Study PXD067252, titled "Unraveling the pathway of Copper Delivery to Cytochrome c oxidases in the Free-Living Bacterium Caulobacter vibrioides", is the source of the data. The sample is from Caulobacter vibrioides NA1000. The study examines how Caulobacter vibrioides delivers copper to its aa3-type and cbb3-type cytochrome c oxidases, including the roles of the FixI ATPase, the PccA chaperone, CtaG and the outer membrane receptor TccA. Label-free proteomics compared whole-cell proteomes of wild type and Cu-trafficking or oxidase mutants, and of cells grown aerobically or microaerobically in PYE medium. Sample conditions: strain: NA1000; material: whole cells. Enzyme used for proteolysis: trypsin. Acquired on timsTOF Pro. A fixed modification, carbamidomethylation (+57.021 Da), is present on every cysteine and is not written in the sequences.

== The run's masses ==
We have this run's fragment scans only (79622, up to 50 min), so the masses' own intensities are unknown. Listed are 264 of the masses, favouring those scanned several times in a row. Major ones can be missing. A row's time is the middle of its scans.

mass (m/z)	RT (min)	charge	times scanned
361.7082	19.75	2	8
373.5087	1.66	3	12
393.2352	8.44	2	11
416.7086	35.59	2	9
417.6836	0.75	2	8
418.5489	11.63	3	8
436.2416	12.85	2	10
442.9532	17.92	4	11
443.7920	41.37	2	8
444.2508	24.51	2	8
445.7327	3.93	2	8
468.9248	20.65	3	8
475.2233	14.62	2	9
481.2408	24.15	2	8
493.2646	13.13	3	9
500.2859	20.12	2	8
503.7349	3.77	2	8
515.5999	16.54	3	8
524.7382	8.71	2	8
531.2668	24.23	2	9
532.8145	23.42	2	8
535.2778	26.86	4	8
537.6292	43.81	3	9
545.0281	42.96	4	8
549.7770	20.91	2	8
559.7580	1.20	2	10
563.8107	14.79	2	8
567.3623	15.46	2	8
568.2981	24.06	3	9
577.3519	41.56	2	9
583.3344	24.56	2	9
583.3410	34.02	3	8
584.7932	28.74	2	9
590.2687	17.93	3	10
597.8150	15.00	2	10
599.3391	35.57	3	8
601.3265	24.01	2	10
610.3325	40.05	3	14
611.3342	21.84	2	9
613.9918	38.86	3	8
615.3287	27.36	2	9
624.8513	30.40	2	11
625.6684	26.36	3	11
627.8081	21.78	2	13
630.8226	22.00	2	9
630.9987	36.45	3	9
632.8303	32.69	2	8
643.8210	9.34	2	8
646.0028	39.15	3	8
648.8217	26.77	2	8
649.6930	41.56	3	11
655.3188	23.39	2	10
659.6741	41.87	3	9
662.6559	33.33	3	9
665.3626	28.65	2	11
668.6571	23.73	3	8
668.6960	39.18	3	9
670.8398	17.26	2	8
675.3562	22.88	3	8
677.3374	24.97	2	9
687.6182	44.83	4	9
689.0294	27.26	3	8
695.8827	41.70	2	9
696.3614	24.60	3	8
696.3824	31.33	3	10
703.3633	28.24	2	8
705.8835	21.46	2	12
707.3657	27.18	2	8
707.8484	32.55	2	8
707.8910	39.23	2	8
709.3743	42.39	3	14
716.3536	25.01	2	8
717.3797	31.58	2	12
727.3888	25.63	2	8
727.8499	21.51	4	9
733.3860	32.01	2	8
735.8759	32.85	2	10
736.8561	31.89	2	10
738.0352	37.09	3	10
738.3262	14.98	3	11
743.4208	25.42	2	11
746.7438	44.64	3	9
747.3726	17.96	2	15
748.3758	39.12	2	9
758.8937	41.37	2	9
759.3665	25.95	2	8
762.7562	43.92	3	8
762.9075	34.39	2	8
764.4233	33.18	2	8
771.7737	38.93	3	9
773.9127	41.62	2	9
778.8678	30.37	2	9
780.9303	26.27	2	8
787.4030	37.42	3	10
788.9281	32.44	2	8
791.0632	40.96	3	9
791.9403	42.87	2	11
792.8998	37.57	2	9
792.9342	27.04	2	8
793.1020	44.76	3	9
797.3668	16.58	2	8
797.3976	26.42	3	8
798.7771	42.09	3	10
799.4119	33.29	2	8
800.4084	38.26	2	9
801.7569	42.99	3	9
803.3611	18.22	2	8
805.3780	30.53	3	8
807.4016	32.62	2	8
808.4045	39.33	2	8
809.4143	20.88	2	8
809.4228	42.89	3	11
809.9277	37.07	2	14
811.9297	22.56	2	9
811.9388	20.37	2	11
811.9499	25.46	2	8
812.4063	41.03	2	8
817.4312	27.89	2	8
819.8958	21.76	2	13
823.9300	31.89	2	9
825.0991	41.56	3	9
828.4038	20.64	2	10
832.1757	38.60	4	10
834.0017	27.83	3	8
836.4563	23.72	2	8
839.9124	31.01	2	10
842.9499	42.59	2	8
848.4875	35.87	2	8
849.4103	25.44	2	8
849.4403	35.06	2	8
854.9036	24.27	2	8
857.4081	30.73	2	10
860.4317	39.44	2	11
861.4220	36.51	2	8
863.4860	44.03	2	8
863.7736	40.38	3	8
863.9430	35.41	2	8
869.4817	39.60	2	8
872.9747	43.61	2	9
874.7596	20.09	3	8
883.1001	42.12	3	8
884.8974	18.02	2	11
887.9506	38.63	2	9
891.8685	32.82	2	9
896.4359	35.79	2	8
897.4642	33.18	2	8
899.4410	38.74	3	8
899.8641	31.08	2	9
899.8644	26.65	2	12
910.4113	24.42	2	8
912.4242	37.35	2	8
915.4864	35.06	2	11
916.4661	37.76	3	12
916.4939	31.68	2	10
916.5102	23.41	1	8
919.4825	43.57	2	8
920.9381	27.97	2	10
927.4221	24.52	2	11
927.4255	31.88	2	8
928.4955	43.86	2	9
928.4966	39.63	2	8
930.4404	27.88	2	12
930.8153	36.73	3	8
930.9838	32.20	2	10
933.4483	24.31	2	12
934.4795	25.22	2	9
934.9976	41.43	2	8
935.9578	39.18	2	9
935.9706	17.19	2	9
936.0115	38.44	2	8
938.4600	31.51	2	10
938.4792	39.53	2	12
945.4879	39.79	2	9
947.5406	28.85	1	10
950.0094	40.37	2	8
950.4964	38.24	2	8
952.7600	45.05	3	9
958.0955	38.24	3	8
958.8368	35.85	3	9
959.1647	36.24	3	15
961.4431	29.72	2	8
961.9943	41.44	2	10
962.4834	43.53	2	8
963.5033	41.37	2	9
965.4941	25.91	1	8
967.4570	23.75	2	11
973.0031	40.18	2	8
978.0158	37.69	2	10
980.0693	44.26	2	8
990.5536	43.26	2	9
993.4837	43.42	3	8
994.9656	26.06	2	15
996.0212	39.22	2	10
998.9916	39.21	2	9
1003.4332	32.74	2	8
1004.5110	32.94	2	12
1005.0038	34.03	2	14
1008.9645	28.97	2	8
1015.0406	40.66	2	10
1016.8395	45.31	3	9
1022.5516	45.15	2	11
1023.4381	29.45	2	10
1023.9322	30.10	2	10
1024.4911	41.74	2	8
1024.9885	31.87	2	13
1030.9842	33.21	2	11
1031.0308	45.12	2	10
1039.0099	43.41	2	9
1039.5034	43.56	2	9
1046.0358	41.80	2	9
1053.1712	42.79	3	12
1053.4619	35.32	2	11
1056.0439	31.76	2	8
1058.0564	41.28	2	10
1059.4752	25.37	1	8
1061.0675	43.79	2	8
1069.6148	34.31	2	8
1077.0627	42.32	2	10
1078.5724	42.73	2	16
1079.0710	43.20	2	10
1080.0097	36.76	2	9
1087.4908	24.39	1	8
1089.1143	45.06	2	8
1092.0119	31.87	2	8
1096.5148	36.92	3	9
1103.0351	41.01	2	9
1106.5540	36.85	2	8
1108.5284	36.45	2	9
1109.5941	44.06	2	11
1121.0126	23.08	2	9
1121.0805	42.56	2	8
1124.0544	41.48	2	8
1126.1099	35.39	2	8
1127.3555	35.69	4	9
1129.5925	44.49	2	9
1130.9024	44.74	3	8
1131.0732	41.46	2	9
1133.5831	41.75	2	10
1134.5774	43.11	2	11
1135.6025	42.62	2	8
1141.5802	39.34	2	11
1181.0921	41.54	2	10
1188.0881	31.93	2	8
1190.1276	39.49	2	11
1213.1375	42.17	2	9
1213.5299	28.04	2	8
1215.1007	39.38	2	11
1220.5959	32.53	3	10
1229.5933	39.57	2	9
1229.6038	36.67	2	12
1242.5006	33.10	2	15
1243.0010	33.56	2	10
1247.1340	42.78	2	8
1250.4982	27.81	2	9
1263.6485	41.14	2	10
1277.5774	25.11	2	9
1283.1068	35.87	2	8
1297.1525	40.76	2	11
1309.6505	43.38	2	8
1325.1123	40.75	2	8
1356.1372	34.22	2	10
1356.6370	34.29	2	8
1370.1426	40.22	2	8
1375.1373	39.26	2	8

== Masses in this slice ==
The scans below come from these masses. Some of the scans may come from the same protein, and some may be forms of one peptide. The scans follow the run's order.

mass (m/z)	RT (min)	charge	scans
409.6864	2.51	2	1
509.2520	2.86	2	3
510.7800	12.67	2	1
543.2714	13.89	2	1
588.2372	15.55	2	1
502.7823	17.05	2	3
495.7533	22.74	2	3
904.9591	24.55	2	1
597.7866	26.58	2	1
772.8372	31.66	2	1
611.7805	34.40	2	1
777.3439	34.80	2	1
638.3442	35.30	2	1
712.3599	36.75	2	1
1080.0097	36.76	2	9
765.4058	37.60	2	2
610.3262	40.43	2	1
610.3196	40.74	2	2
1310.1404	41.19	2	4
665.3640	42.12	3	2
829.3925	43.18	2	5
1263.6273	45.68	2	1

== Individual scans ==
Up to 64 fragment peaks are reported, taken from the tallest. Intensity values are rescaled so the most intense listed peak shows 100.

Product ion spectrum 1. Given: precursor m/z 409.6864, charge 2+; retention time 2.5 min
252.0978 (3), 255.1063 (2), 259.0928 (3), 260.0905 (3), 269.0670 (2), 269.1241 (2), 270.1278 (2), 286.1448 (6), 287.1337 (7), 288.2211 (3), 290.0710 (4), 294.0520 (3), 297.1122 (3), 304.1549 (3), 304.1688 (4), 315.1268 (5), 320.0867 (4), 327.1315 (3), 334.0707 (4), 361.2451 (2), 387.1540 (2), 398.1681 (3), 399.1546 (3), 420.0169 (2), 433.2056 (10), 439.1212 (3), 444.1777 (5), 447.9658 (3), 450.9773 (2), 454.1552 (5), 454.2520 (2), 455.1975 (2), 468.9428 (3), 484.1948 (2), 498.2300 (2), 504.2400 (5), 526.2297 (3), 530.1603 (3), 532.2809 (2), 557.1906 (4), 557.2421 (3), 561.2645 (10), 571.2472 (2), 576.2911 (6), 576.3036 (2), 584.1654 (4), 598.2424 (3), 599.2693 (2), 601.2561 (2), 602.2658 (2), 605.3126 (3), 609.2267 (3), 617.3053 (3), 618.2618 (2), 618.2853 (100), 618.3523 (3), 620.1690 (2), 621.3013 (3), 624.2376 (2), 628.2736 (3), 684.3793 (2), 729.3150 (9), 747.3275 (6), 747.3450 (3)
Ranking:
#1 AEGGAEER (very high, 99%)
Source protein: ATP-dependent protease ATPase subunit HslU (hslU, B8GW06)
Annotated peaks:
  618.2853 y(6)
  561.2645 y(5)
  433.2056 y(3)
  729.3150 y(7)-H2O
  287.1337 y(2)-NH3
  747.3275 y(7)
  315.1268 b(4)
  504.2400 y(4)
  259.0928 int. EE
  387.1540 int. GAEE
  601.2561 y(6)-NH3

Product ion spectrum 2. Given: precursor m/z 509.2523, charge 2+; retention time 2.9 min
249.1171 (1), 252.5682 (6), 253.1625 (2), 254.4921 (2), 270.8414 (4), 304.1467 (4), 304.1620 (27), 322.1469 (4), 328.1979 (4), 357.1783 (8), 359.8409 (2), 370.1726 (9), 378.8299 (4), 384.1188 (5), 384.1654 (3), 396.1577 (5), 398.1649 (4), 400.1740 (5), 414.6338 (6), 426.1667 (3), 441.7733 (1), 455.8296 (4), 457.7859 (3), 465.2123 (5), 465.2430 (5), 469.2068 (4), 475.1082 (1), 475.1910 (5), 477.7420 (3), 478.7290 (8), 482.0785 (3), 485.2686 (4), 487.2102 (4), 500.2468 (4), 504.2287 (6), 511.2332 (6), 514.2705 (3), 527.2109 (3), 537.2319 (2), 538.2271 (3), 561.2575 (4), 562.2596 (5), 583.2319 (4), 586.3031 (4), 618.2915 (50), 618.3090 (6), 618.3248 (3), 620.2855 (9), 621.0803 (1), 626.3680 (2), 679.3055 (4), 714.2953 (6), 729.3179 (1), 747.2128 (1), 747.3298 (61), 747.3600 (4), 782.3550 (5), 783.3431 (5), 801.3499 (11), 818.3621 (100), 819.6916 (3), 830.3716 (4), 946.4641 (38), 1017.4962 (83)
Compared with scan 1, the neutral mass is about 199.13 Da heavier. Shared peaks include that scan's y(5), y(6) and y(7). Moved by the same mass: that scan's b(4) to 514.2705 (b(6) here).
Ranking:
#1 AKAEGGAEER (very high, 99%)
Source protein: ATP-dependent protease ATPase subunit HslU (hslU, B8GW06)
Annotated peaks:
  818.3621 y(8)
  1017.4962 precursor
  747.3298 y(7)
  618.2915 y(6)
  946.4641 y(9)
  304.1620 y(2)
  801.3499 y(8)-NH3
  465.2123 y(9)-NH3^2+
  561.2575 y(5)
  500.2468 precursor-H2O^2+
  487.2102 y(4)-NH3
  514.2705 b(6)
  253.1625 b(3)-H2O
  729.3179 y(7)-H2O
  249.1171 b(6)-NH3^2+

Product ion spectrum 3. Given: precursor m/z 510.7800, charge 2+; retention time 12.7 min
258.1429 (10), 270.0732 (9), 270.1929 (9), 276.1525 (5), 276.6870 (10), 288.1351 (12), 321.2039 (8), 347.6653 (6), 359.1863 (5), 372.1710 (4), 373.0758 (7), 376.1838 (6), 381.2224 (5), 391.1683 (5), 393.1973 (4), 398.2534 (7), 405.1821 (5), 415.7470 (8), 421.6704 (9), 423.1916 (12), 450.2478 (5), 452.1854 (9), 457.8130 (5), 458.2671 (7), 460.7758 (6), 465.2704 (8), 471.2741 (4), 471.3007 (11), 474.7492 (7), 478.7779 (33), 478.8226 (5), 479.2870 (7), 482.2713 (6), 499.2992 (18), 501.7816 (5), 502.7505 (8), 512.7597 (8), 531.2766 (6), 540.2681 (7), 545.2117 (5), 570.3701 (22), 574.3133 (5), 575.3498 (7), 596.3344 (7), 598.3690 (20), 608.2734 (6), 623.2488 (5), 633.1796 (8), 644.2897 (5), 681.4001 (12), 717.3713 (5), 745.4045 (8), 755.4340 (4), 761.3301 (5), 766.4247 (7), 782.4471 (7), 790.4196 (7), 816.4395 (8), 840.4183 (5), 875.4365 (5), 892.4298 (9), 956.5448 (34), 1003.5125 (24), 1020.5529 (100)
Ranking:
#1 RLQTVM(ox)EK (very high, 99%)
Source protein: ATP-dependent protease ATPase subunit HslU (hslU, B8GW06)
Annotated peaks:
  1020.5529 precursor
  478.7779 precursor-CH4SO^2+
  570.3701 a(5)
  598.3690 b(5)
  499.2992 b(4)
  423.1916 y(3)
  258.1429 y(2)-H2O
  270.1929 b(2)
  745.4045 b(6)
  398.2534 b(3)
  376.1838 y(6)^2+
  482.2713 b(4)-NH3
  276.1525 y(2)
  381.2224 b(3)-NH3
  405.1821 y(3)-H2O

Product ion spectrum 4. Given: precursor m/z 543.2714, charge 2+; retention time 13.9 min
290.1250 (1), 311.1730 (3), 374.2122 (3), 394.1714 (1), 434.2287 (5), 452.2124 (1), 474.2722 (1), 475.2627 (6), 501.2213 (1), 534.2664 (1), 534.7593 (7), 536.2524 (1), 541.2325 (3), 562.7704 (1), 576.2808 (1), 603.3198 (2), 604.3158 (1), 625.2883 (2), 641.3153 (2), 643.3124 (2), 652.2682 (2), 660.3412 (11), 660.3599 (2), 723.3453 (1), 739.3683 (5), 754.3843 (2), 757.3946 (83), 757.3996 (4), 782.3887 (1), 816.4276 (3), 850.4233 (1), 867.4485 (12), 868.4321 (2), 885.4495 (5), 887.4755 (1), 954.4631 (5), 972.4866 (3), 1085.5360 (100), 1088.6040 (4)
Ranking:
#1 GPDRDAGLER (high, 90%)
Source protein: UvrABC system protein C (uvrC, Q9A4F3)
Annotated peaks:
  660.3412 y(6)
  534.7593 precursor-NH3^2+
  816.4276 y(7)
  541.2325 b(5)
  652.2682 b(7)-NH3
  643.3124 y(6)-NH3
  474.2722 y(4)
  534.2664 precursor-H2O^2+
  782.3887 b(8)

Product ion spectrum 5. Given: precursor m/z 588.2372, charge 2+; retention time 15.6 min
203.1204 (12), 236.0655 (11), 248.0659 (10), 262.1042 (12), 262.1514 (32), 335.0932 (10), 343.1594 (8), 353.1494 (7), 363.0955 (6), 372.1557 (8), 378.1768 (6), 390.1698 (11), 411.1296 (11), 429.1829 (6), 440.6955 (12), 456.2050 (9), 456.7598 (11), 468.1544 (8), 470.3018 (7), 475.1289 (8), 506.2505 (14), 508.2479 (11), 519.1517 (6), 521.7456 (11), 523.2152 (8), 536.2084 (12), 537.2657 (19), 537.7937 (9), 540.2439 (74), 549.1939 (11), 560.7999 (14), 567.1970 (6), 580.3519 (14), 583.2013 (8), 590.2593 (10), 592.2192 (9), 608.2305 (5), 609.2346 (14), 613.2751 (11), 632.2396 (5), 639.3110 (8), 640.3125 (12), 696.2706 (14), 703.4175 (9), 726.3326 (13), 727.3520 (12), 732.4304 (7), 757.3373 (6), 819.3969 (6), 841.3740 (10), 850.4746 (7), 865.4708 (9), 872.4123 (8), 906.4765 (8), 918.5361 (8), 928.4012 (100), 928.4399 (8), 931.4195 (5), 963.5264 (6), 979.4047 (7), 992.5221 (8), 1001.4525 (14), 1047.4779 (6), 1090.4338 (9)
Ranking:
#1 SCSDSVYDSR (very high, 99%)
Source protein: UvrABC system protein C (uvrC, Q9A4F3)
Annotated peaks:
  928.4012 y(8)
  540.2439 y(4)
  262.1514 y(2)
  726.3326 y(6)
  536.2084 y(9)-NH3^2+
  248.0659 b(2)
  841.3740 y(7)
  523.2152 y(4)-NH3
  639.3110 y(5)
  363.0955 int. CSD
  519.1517 b(5)-H2O

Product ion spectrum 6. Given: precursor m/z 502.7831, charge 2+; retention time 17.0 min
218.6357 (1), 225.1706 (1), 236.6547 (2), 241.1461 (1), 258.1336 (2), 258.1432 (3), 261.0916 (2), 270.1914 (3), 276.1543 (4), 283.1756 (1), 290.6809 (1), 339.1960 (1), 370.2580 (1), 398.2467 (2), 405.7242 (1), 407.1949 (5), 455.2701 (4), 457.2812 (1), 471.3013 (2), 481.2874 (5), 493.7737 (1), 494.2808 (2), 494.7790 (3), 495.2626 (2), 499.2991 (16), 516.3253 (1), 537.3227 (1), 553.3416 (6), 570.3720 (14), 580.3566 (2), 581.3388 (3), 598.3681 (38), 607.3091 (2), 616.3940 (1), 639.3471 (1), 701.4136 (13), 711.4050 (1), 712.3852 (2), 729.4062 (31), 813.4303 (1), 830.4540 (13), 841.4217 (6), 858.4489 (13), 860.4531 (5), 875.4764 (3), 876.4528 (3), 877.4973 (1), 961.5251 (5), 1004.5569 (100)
Against scan 3, the neutral mass is about 15.99 Da lighter. Shared peaks include that scan's b(2), b(3), b(4), b(5) and y(2). Moved by the same mass: that scan's b(6) to 729.4062, y(3) to 407.1949.
Ranking:
#1 RLQTVMEK (very high, 99%)
Source protein: ATP-dependent protease ATPase subunit HslU (hslU, B8GW06)
Annotated peaks:
  1004.5569 precursor
  598.3681 b(5)
  729.4062 b(6)
  499.2991 b(4)
  570.3720 a(5)
  830.4540 a(7)
  858.4489 b(7)
  701.4136 a(6)
  841.4217 b(7)-NH3
  407.1949 y(3)
  481.2874 b(4)-H2O
  276.1543 y(2)
  581.3388 b(5)-NH3
  258.1432 y(2)-H2O
  270.1914 b(2)
  580.3566 b(5)-H2O
  398.2467 b(3)
  471.3013 a(4)
  607.3091 y(5)
  261.0916 int. ME
  712.3852 b(6)-NH3
  241.1461 b(4)-H2O^2+
  493.7737 precursor-H2O^2+
  290.6809 b(5)-H2O^2+
  370.2580 a(3)

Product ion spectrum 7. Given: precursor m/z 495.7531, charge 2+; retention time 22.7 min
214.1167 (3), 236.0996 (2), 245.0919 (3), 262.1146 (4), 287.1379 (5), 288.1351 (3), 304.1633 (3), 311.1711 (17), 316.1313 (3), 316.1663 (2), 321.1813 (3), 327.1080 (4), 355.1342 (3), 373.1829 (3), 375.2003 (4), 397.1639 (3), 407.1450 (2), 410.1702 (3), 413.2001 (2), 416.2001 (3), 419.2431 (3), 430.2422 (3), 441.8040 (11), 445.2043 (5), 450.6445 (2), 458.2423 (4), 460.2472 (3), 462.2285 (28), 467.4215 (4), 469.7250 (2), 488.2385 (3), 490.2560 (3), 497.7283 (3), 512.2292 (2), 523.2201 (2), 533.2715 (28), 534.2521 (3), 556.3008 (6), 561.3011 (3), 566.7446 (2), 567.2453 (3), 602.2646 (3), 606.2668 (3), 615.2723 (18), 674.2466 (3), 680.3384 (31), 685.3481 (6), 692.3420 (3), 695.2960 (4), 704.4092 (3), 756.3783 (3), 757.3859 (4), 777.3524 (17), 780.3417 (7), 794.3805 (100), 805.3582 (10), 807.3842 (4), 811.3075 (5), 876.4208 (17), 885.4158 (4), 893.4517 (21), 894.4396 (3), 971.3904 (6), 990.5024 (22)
Ranking:
#1 PVNFASAER (high, 90%)
Annotated peaks:
  794.3805 y(7)
  680.3384 y(6)
  533.2715 y(5)
  462.2285 y(4)
  990.5024 precursor
  893.4517 y(8)
  311.1711 b(3)
  876.4208 y(8)-NH3
  777.3524 y(7)-NH3
  287.1379 y(2)-NH3
  445.2043 y(4)-NH3
  458.2423 b(4)
  375.2003 y(3)
  304.1633 y(2)

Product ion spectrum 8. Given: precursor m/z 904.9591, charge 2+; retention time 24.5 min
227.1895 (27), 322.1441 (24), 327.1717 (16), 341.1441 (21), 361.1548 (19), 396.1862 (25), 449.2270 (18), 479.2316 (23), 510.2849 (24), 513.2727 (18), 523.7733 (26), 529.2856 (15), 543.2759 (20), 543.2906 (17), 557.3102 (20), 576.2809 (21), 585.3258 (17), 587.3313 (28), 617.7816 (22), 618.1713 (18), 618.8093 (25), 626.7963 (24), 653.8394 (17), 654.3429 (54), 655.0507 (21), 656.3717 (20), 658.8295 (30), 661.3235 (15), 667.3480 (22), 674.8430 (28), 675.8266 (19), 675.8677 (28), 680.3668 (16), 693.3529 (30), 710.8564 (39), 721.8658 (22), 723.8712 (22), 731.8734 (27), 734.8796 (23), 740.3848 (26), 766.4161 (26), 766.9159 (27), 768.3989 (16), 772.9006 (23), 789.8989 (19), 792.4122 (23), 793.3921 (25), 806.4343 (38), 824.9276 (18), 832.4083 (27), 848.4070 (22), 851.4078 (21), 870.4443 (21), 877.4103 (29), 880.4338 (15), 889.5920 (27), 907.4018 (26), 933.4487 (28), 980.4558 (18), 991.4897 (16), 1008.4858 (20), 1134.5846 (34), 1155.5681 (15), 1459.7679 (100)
Ranking: unassigned

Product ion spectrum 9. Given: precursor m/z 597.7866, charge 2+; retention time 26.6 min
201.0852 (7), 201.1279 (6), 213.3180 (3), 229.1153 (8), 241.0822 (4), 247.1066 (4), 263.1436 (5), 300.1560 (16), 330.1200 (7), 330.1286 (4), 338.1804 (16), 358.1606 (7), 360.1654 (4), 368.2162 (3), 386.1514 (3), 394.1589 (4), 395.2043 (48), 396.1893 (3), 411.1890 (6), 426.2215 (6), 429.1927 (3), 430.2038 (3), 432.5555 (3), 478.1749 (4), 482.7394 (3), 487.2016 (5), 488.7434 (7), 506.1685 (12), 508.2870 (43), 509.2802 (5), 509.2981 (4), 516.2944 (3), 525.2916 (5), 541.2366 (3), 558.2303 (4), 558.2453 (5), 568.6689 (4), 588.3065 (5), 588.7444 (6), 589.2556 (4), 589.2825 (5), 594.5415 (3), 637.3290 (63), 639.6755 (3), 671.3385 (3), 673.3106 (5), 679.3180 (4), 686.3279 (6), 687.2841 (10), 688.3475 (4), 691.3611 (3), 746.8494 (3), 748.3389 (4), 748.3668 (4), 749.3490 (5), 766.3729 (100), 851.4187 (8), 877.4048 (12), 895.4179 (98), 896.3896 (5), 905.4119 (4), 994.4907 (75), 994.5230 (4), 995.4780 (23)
Ranking:
#1 AEVEEELGYR (very high, 99%)
Source protein: GDP-mannose pyrophosphatase (CCNA_03645, A0A0H3CFI3)
Annotated peaks:
  766.3729 y(6)
  895.4179 y(7)
  994.4907 y(8)
  637.3290 y(5)
  395.2043 y(3)
  508.2870 y(4)
  300.1560 b(3)
  338.1804 y(2)
  877.4048 y(7)-H2O
  687.2841 b(6)
  488.7434 y(8)-H2O^2+
  358.1606 int. EVE
  201.0852 b(2)
  411.1890 b(4)-H2O
  487.2016 int. EVEE
  749.3490 y(6)-NH3
  558.2453 b(5)
  589.2825 precursor-NH3^2+
  748.3668 y(6)-H2O
  429.1927 b(4)

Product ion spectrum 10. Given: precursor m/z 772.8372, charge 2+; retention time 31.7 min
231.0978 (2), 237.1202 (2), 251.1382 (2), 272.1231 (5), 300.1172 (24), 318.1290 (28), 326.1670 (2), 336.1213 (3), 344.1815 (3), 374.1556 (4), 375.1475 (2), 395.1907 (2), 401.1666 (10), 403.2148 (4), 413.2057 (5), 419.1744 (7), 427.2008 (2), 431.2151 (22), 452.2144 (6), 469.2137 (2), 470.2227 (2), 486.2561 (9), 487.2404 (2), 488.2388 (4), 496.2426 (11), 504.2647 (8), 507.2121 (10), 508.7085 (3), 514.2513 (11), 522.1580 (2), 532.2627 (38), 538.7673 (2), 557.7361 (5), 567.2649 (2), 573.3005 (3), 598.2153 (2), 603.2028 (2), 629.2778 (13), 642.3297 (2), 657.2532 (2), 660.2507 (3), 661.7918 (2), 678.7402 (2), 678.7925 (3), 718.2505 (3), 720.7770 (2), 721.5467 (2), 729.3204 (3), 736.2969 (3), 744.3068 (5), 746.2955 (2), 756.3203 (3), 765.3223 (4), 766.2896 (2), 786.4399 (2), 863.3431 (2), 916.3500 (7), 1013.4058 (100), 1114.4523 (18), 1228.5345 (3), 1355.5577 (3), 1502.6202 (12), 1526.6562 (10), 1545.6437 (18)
Ranking:
#1 STELTPGDDYGMMK (very high, 99%)
Source protein: UvrABC system protein C (uvrC, Q9A4F3)
Annotated peaks:
  1013.4058 y(9)
  532.2627 b(5)
  318.1290 b(3)
  300.1172 b(3)-H2O
  431.2151 b(4)
  1114.4523 y(10)
  629.2778 y(5)
  514.2513 b(5)-H2O
  507.2121 y(9)^2+
  504.2647 a(5)
  916.3500 y(8)
  557.7361 y(10)^2+
  413.2057 b(4)-H2O
  744.3068 y(6)
  344.1815 int. TEL
  729.3204 y(13)^2+
  336.1213 int. DYG
  678.7925 y(12)^2+
  231.0978 int. TE

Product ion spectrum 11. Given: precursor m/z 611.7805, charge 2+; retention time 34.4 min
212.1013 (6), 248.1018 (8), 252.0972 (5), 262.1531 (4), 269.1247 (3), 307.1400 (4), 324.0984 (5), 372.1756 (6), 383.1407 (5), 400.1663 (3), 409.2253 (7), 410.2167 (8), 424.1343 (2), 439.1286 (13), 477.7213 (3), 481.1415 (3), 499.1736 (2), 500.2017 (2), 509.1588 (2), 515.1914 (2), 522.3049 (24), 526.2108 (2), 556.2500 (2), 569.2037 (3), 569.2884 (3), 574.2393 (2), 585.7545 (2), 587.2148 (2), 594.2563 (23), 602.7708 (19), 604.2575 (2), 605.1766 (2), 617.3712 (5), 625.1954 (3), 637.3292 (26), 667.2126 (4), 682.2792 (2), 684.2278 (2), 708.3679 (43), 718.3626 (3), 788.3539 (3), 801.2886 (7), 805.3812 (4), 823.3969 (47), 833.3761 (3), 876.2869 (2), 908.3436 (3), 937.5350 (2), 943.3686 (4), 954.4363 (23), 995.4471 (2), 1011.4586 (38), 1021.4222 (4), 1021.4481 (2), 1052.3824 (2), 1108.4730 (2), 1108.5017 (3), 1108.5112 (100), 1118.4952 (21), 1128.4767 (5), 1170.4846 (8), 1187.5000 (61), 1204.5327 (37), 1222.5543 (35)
Ranking:
#1 NPGMDADLFSR (very high, 99%)
Source protein: Inner membrane protein (CCNA_00072, A0A0H3C2N3)
Annotated peaks:
  1108.5112 y(10)
  823.3969 y(7)
  708.3679 y(6)
  1011.4586 y(9)
  1222.5543 precursor
  637.3292 y(5)
  522.3049 y(4)
  954.4363 y(8)
  602.7708 precursor-H2O^2+
  212.1013 b(2)
  383.1407 b(4)-NH3
  252.0972 b(3)-NH3
  262.1531 y(2)
  805.3812 y(7)-H2O
  400.1663 b(4)
  269.1247 b(3)
  569.2037 b(6)-NH3
  477.7213 y(8)^2+
  515.1914 b(5)
  684.2278 b(7)-NH3
  587.2148 int. PGMDAD

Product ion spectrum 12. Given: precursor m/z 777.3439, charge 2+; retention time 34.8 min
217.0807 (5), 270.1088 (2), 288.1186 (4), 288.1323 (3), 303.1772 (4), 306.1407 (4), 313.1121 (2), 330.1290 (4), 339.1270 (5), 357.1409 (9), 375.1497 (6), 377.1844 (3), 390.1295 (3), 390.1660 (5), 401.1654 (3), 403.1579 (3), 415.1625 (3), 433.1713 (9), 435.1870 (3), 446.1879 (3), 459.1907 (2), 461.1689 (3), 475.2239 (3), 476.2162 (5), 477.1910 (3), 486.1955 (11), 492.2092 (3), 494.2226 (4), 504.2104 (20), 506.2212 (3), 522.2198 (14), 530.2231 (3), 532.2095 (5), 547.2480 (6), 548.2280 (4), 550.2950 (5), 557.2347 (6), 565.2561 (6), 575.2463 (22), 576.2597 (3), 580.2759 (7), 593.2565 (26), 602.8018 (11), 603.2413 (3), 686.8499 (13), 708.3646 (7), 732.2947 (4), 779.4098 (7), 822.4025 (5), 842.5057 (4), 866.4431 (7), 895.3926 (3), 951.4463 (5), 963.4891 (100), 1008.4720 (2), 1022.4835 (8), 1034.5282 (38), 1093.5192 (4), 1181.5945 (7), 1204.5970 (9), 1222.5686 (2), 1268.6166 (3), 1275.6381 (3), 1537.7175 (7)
Ranking:
#1 AMEEAAEELEFER (high, 90%)
Source protein: UvrABC system protein C (uvrC, Q9A4F3)
Annotated peaks:
  1022.4835 y(8)
  580.2759 y(4)
  532.2095 b(5)
  951.4463 y(7)
  822.4025 y(6)
  1093.5192 y(9)
  732.2947 b(7)
  603.2413 b(6)
  461.1689 b(4)
  1222.5686 y(10)

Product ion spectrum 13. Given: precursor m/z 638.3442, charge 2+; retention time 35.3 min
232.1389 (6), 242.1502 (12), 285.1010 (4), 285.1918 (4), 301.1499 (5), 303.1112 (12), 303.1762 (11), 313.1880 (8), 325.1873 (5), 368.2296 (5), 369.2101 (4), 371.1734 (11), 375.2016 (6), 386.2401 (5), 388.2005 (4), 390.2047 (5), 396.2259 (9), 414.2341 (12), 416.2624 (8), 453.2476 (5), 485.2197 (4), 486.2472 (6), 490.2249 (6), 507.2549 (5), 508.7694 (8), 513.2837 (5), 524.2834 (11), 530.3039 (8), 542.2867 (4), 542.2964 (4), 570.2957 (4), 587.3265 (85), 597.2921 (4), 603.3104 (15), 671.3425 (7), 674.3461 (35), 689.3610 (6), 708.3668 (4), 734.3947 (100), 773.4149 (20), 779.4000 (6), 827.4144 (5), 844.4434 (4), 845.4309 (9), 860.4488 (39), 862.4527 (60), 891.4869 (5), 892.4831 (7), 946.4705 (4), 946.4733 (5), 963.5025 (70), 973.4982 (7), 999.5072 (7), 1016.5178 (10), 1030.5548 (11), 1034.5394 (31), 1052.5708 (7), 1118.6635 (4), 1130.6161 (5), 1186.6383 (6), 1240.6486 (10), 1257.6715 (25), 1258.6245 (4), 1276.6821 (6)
Ranking:
#1 AGLATQFGNLAGR (very high, 99%)
Source protein: Inner membrane protein (CCNA_00072, A0A0H3C2N3)
Annotated peaks:
  734.3947 y(7)
  587.3265 y(6)
  963.5025 y(9)
  862.4527 y(8)
  1034.5394 y(10)
  414.2341 b(5)
  242.1502 b(3)
  524.2834 b(6)-H2O
  303.1762 y(3)
  1016.5178 y(10)-H2O
  845.4309 y(8)-NH3
  396.2259 b(5)-H2O
  416.2624 y(4)
  530.3039 y(5)
  508.7694 y(10)-H2O^2+
  313.1880 b(4)
  232.1389 y(2)
  689.3610 b(7)
  1186.6383 y(12)-H2O
  301.1499 int. ATQ
  513.2837 y(5)-NH3
  946.4733 y(9)-NH3
  386.2401 a(5)
  570.2957 y(6)-NH3
  542.2964 b(6)
  285.1918 a(4)

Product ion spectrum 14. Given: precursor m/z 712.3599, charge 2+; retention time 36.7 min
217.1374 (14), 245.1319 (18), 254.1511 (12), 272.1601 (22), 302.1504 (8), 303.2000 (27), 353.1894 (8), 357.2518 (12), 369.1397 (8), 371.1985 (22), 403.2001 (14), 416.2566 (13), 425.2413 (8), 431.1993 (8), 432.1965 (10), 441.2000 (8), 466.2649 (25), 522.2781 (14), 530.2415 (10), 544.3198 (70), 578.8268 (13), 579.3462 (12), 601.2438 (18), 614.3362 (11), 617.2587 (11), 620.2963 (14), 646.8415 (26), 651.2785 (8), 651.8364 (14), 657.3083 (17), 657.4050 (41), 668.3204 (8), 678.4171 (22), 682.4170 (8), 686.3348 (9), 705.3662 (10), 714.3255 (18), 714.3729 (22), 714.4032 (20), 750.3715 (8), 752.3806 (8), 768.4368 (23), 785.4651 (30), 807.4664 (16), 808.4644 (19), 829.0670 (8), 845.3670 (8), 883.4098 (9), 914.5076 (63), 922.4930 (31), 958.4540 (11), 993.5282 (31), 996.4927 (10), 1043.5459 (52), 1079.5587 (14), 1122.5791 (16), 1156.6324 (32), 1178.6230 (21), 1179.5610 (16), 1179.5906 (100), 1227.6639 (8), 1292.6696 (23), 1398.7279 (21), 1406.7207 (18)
Ranking:
#1 MIGEADEVLYVGK (very high, 99%)
Source protein: UvrABC system protein C (uvrC, Q9A4F3)
Annotated peaks:
  1179.5906 y(11)
  922.4930 y(8)
  993.5282 y(9)
  303.2000 y(3)
  646.8415 y(12)^2+
  466.2649 y(4)
  1292.6696 y(12)
  678.4171 y(6)
  245.1319 b(2)
  807.4664 y(7)
  1122.5791 y(10)
  217.1374 a(2)
  403.2001 a(4)
  579.3462 y(5)
  617.2587 b(6)
  958.4540 b(9)
  302.1504 b(3)
  845.3670 b(8)
  431.1993 b(4)

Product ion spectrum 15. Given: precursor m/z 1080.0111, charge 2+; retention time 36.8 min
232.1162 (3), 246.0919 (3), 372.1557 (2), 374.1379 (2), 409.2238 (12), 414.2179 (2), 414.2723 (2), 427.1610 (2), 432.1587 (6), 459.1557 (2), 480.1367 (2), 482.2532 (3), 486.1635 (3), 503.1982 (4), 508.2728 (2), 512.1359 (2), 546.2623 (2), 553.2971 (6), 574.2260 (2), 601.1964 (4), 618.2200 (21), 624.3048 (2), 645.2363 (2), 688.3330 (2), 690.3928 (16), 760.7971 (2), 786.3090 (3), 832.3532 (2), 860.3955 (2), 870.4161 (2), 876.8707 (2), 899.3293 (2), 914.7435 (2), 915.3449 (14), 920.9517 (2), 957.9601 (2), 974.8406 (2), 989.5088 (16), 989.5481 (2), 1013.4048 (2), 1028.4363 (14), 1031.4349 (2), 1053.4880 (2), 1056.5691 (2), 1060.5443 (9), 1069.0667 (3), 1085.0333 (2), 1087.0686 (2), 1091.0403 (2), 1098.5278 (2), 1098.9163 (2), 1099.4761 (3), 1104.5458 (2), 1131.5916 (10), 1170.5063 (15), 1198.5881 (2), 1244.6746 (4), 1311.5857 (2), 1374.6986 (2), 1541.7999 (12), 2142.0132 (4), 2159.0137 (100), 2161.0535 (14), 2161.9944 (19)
Ranking:
#1 MNADADPAEIAAPSDPALYAR (very high, 99%)
Source protein: Inner membrane protein (CCNA_00072, A0A0H3C2N3)
Annotated peaks:
  2159.0137 precursor
  618.2200 b(6)
  989.5088 y(9)
  690.3928 y(6)
  1170.5063 b(12)
  1028.4363 b(10)
  915.3449 b(9)
  1541.7999 y(15)
  409.2238 y(3)
  1131.5916 y(11)
  1060.5443 y(10)
  553.2971 int. PAEIAA
  432.1587 b(4)
  601.1964 b(6)-NH3
  1244.6746 y(12)
  503.1982 b(5)
  1099.4761 b(11)
  786.3090 b(8)
  486.1635 b(5)-NH3
  246.0919 b(2)
  372.1557 int. NADA

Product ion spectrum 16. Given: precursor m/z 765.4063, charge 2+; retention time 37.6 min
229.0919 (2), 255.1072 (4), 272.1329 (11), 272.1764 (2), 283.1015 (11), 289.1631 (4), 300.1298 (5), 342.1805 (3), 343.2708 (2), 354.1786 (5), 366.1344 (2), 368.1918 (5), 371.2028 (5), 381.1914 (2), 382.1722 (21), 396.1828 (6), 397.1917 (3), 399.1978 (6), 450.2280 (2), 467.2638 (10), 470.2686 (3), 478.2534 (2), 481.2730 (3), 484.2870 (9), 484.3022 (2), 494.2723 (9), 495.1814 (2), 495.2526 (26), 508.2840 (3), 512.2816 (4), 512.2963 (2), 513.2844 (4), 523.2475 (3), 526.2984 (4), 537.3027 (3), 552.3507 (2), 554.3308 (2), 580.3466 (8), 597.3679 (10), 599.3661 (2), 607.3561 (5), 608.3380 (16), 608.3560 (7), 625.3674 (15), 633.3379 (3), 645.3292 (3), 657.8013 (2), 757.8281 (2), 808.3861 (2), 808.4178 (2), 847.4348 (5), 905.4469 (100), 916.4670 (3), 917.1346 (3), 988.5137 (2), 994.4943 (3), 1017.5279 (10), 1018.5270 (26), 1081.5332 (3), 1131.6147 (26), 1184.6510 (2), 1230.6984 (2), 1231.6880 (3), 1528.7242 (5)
Ranking:
#1 GNGAVLLPYNIENR (high, 95%)
Source protein: GDP-mannose pyrophosphatase (CCNA_03645, A0A0H3CFI3)
Annotated peaks:
  905.4469 y(7)
  1018.5270 y(8)
  1131.6147 y(9)
  495.2526 b(6)-NH3
  382.1722 b(5)-NH3
  608.3380 b(7)-NH3
  625.3674 b(7)
  283.1015 b(4)-NH3
  272.1329 y(2)-NH3
  597.3679 a(7)
  484.2870 a(6)
  494.2723 b(6)-H2O
  399.1978 b(5)
  300.1298 b(4)
  607.3561 b(7)-H2O
  371.2028 a(5)
  513.2844 y(4)-H2O
  512.2816 b(6)
  289.1631 y(2)
  645.3292 y(5)
  808.3861 y(6)
  229.0919 b(3)
  1230.6984 y(10)
  381.1914 b(5)-H2O
Likely interfering peptide: LGYDSFVDYPTPR [z=2] - y(4) 470.2686, y(5) 633.3379, y(7) 847.4348, y(8) 994.4943, y(9) 1081.5332

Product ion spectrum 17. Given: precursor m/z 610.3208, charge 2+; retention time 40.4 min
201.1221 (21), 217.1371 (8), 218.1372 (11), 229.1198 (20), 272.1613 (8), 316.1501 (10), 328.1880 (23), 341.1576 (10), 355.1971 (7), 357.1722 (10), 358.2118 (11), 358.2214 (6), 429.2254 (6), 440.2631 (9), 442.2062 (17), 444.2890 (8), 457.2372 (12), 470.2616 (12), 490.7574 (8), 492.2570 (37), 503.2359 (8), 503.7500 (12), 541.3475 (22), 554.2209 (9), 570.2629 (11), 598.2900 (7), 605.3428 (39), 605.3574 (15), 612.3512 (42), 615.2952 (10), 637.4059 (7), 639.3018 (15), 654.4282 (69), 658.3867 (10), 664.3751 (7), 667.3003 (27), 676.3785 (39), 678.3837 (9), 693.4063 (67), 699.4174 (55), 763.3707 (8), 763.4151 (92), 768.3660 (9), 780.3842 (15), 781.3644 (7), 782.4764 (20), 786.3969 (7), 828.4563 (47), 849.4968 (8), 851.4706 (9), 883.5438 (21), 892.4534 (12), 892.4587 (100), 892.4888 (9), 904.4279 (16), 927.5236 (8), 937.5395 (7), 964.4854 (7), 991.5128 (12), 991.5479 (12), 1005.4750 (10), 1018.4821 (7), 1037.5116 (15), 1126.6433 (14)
Ranking:
#1 DLVESALAM(ox)VR (very high, 99%)
Source protein: ATP-dependent protease ATPase subunit HslU (hslU, B8GW06)
Annotated peaks:
  763.4151 y(7)
  699.4174 y(7)-CH4SO
  828.4563 y(8)-CH4SO
  676.3785 y(6)
  605.3428 y(5)
  492.2570 y(4)
  328.1880 b(3)
  541.3475 y(5)-CH4SO
  201.1221 a(2)
  229.1198 b(2)
  457.2372 b(4)
  892.4534 y(8)
  991.5128 y(9)
  615.2952 b(6)
  316.1501 int. VES
  272.1613 int. SAL
  927.5236 y(9)-CH4SO
Likely interfering peptide: HNGGMGLLLSGVPGVPPAR [z=3] - y(4) 440.2631, b(7) 667.3003, y(7) 693.4063, b(8) 780.3842, y(9) 849.4968, b(11) 1037.5116

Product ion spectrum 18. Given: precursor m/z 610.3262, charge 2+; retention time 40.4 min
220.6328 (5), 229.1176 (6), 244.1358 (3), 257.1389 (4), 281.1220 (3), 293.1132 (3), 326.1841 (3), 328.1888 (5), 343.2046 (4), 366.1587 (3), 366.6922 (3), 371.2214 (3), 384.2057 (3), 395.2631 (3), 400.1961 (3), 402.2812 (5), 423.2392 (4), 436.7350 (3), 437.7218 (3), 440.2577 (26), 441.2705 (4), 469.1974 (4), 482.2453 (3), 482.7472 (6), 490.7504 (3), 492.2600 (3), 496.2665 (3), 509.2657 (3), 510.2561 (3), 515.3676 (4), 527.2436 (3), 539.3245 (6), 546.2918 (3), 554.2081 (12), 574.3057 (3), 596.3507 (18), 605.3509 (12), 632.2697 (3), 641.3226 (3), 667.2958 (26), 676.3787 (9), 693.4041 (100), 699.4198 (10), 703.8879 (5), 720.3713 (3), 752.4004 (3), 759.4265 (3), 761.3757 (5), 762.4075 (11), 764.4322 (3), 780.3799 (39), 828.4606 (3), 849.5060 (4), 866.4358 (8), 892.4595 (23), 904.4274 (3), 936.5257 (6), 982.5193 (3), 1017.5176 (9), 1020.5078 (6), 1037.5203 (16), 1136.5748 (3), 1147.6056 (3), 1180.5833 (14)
Same precursor as scan 17 and at about the same time. The peaks in common include scan 17's b(2), b(3), y(4), y(5), y(6) and y(8).
Ranking:
#1 DLVESALAM(ox)VR (high, 90%)
Source protein: ATP-dependent protease ATPase subunit HslU (hslU, B8GW06)
Annotated peaks:
  892.4595 y(8)
  605.3509 y(5)
  699.4198 y(7)-CH4SO
  676.3787 y(6)
  229.1176 b(2)
  328.1888 b(3)
  492.2600 y(4)
  437.7218 y(8)-H2O^2+
  496.2665 y(9)^2+
  828.4606 y(8)-CH4SO
Likely interfering peptide: HNGGMGLLLSGVPGVPPAR [z=3] - y(6) 596.3507, b(7) 667.2958, y(7) 693.4041, b(8) 780.3799, y(10) 936.5257, b(11) 1037.5203

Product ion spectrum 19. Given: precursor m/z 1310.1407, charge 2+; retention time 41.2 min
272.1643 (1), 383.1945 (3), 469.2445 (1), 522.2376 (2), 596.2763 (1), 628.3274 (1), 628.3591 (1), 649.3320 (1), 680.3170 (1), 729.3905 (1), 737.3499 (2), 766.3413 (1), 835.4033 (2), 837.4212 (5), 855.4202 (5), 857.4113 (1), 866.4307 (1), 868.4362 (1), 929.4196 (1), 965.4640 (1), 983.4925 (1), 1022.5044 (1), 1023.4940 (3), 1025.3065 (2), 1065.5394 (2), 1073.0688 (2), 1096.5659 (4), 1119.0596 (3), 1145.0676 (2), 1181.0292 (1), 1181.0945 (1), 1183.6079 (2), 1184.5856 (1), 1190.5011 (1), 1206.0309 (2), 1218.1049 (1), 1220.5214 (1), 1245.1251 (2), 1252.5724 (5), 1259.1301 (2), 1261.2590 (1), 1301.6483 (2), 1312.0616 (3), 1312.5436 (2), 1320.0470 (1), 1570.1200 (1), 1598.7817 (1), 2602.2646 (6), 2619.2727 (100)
Ranking: none found

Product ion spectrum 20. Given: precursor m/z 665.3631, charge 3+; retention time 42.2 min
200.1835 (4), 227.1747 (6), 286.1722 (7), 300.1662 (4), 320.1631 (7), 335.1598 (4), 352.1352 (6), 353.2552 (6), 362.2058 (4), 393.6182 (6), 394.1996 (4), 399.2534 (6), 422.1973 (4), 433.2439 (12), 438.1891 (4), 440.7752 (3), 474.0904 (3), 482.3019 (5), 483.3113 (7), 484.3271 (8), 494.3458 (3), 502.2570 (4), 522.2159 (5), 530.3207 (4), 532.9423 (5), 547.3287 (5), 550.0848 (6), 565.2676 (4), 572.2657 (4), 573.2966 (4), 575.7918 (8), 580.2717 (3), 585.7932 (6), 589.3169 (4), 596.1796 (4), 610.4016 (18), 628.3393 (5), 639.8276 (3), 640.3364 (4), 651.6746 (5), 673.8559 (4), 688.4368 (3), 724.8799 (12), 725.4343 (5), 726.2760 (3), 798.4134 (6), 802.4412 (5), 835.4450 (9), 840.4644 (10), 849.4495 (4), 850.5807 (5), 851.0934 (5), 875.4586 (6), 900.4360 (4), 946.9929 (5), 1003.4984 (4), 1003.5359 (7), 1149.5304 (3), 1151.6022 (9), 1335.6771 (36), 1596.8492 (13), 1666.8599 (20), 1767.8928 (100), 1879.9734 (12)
Ranking:
#1 IITAFLGQFYDDKPIPR (very high, 99%)
Source protein: UvrABC system protein C (uvrC, Q9A4F3)
Annotated peaks:
  1767.8928 y(15)
  1335.6771 y(11)
  1666.8599 y(14)
  610.4016 y(5)
  433.2439 int. ITAF
  724.8799 y(12)^2+
  840.4644 y(7)
  575.7918 y(9)^2+
  1003.5359 y(8)
  875.4586 y(15)-H2O^2+
  227.1747 b(2)
  399.2534 b(4)
  798.4134 y(13)^2+
  482.3019 y(4)
  725.4343 y(6)
  522.2159 int. YDDK
  502.2570 y(8)^2+
  639.8276 y(10)^2+

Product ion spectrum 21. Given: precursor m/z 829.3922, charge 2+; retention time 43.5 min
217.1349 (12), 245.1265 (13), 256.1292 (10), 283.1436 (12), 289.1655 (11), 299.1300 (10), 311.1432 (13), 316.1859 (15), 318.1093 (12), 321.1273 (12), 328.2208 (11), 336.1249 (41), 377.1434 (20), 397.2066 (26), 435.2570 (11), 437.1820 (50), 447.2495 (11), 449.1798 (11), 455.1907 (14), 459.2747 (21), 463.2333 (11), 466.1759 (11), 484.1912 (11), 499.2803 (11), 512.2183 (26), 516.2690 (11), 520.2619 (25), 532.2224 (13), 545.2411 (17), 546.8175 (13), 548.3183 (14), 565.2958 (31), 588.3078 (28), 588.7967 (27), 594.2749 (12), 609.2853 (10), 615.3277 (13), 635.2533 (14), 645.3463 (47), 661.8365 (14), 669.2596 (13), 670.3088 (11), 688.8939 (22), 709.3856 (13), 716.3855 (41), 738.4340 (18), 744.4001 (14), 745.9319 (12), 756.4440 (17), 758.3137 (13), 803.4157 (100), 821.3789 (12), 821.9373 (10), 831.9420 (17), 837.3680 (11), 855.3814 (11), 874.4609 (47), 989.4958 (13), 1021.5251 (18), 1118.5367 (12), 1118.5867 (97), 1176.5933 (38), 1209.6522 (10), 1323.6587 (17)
Ranking:
#1 GDYFGPFASAWAVNR (very high, 99%)
Source protein: UvrABC system protein C (uvrC, Q9A4F3)
Annotated peaks:
  803.4157 y(7)
  1118.5867 y(10)
  874.4609 y(8)
  645.3463 y(5)
  336.1249 b(3)
  716.3855 y(6)
  588.3078 y(11)^2+
  459.2747 y(4)
  1021.5251 y(9)
  661.8365 y(12)^2+
  318.1093 b(3)-H2O
  837.3680 b(8)-H2O
  289.1655 y(2)
  855.3814 b(8)

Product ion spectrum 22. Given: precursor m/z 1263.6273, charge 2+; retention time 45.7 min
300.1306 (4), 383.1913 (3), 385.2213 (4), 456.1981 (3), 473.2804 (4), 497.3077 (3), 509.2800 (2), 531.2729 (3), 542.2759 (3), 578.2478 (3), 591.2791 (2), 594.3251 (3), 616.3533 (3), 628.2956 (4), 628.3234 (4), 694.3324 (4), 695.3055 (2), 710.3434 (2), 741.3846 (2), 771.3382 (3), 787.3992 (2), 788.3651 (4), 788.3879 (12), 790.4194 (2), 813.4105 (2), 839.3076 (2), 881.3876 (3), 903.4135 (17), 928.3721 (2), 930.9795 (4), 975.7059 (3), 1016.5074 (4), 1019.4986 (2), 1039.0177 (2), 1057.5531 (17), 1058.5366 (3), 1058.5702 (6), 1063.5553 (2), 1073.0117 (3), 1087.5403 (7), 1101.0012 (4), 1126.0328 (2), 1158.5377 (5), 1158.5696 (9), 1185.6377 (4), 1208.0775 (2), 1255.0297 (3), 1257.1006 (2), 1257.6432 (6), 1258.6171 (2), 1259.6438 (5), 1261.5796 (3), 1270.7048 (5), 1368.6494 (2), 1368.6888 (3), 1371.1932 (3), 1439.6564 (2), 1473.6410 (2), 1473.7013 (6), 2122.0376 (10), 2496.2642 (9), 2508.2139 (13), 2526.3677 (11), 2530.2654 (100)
Ranking:
#1 AQALLDEGDVEGAVAALDPLNDSSR (high, 90%)
Source protein: Inner membrane protein (CCNA_00072, A0A0H3C2N3)
Annotated peaks:
  903.4135 y(8)
  788.3879 y(7)
  1158.5696 y(11)
  1087.5403 y(10)
  1257.6432 y(12)
  1016.5074 y(9)
  1368.6888 y(14)-NH3
  497.3077 b(5)
  578.2478 y(5)
  594.3251 b(6)-H2O
  741.3846 b(7)
  1368.6494 b(14)

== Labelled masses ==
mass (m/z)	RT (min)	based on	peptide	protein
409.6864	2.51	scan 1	AEGGAEER	hslU
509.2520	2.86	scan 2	AKAEGGAEER	hslU
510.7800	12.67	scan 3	RLQTVM(ox)EK	hslU
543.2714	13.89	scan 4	GPDRDAGLER	uvrC
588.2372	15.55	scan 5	SCSDSVYDSR	uvrC
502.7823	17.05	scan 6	RLQTVMEK	hslU
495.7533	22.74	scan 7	PVNFASAER	-
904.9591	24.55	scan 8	unassigned	-
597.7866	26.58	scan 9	AEVEEELGYR	GDP-mannose pyrophosphatase (A0A0H3CFI3)
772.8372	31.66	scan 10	STELTPGDDYGMMK	uvrC
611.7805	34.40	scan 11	NPGMDADLFSR	Inner membrane protein (A0A0H3C2N3)
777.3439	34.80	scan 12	AMEEAAEELEFER	uvrC
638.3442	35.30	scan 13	AGLATQFGNLAGR	Inner membrane protein (A0A0H3C2N3)
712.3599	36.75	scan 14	MIGEADEVLYVGK	uvrC
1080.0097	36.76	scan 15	MNADADPAEIAAPSDPALYAR	Inner membrane protein (A0A0H3C2N3)
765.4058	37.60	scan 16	GNGAVLLPYNIENR	GDP-mannose pyrophosphatase (A0A0H3CFI3)
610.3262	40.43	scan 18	DLVESALAM(ox)VR	hslU
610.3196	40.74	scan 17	DLVESALAM(ox)VR	hslU
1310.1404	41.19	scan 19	unassigned	-
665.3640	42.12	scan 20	IITAFLGQFYDDKPIPR	uvrC
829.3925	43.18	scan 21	GDYFGPFASAWAVNR	uvrC
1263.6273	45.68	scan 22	AQALLDEGDVEGAVAALDPLNDSSR	Inner membrane protein (A0A0H3C2N3)

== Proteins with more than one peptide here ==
- Scans 1, 2, 3, 6, 17 and 18: 4 peptides of ATP-dependent protease ATPase subunit HslU (hslU, B8GW06). These scans cover residues 102-112, 121-130 and 381-388 of its 430 residues.
- Scans 4, 5, 10, 12, 14, 20 and 21: 7 peptides of UvrABC system protein C (uvrC, Q9A4F3). These scans cover residues 42-54, 146-160, 173-182, 232-244, 324-340, 458-471 and 529-538 of its 640 residues.
- Scans 9 and 16: 2 peptides of GDP-mannose pyrophosphatase (CCNA_03645, A0A0H3CFI3). These scans cover residues 47-60 and 100-109 of its 195 residues.
- Scans 11, 13, 15 and 22: 4 peptides of Inner membrane protein (CCNA_00072, A0A0H3C2N3). These scans cover residues 1-21, 173-185, 192-202 and 231-255 of its 298 residues.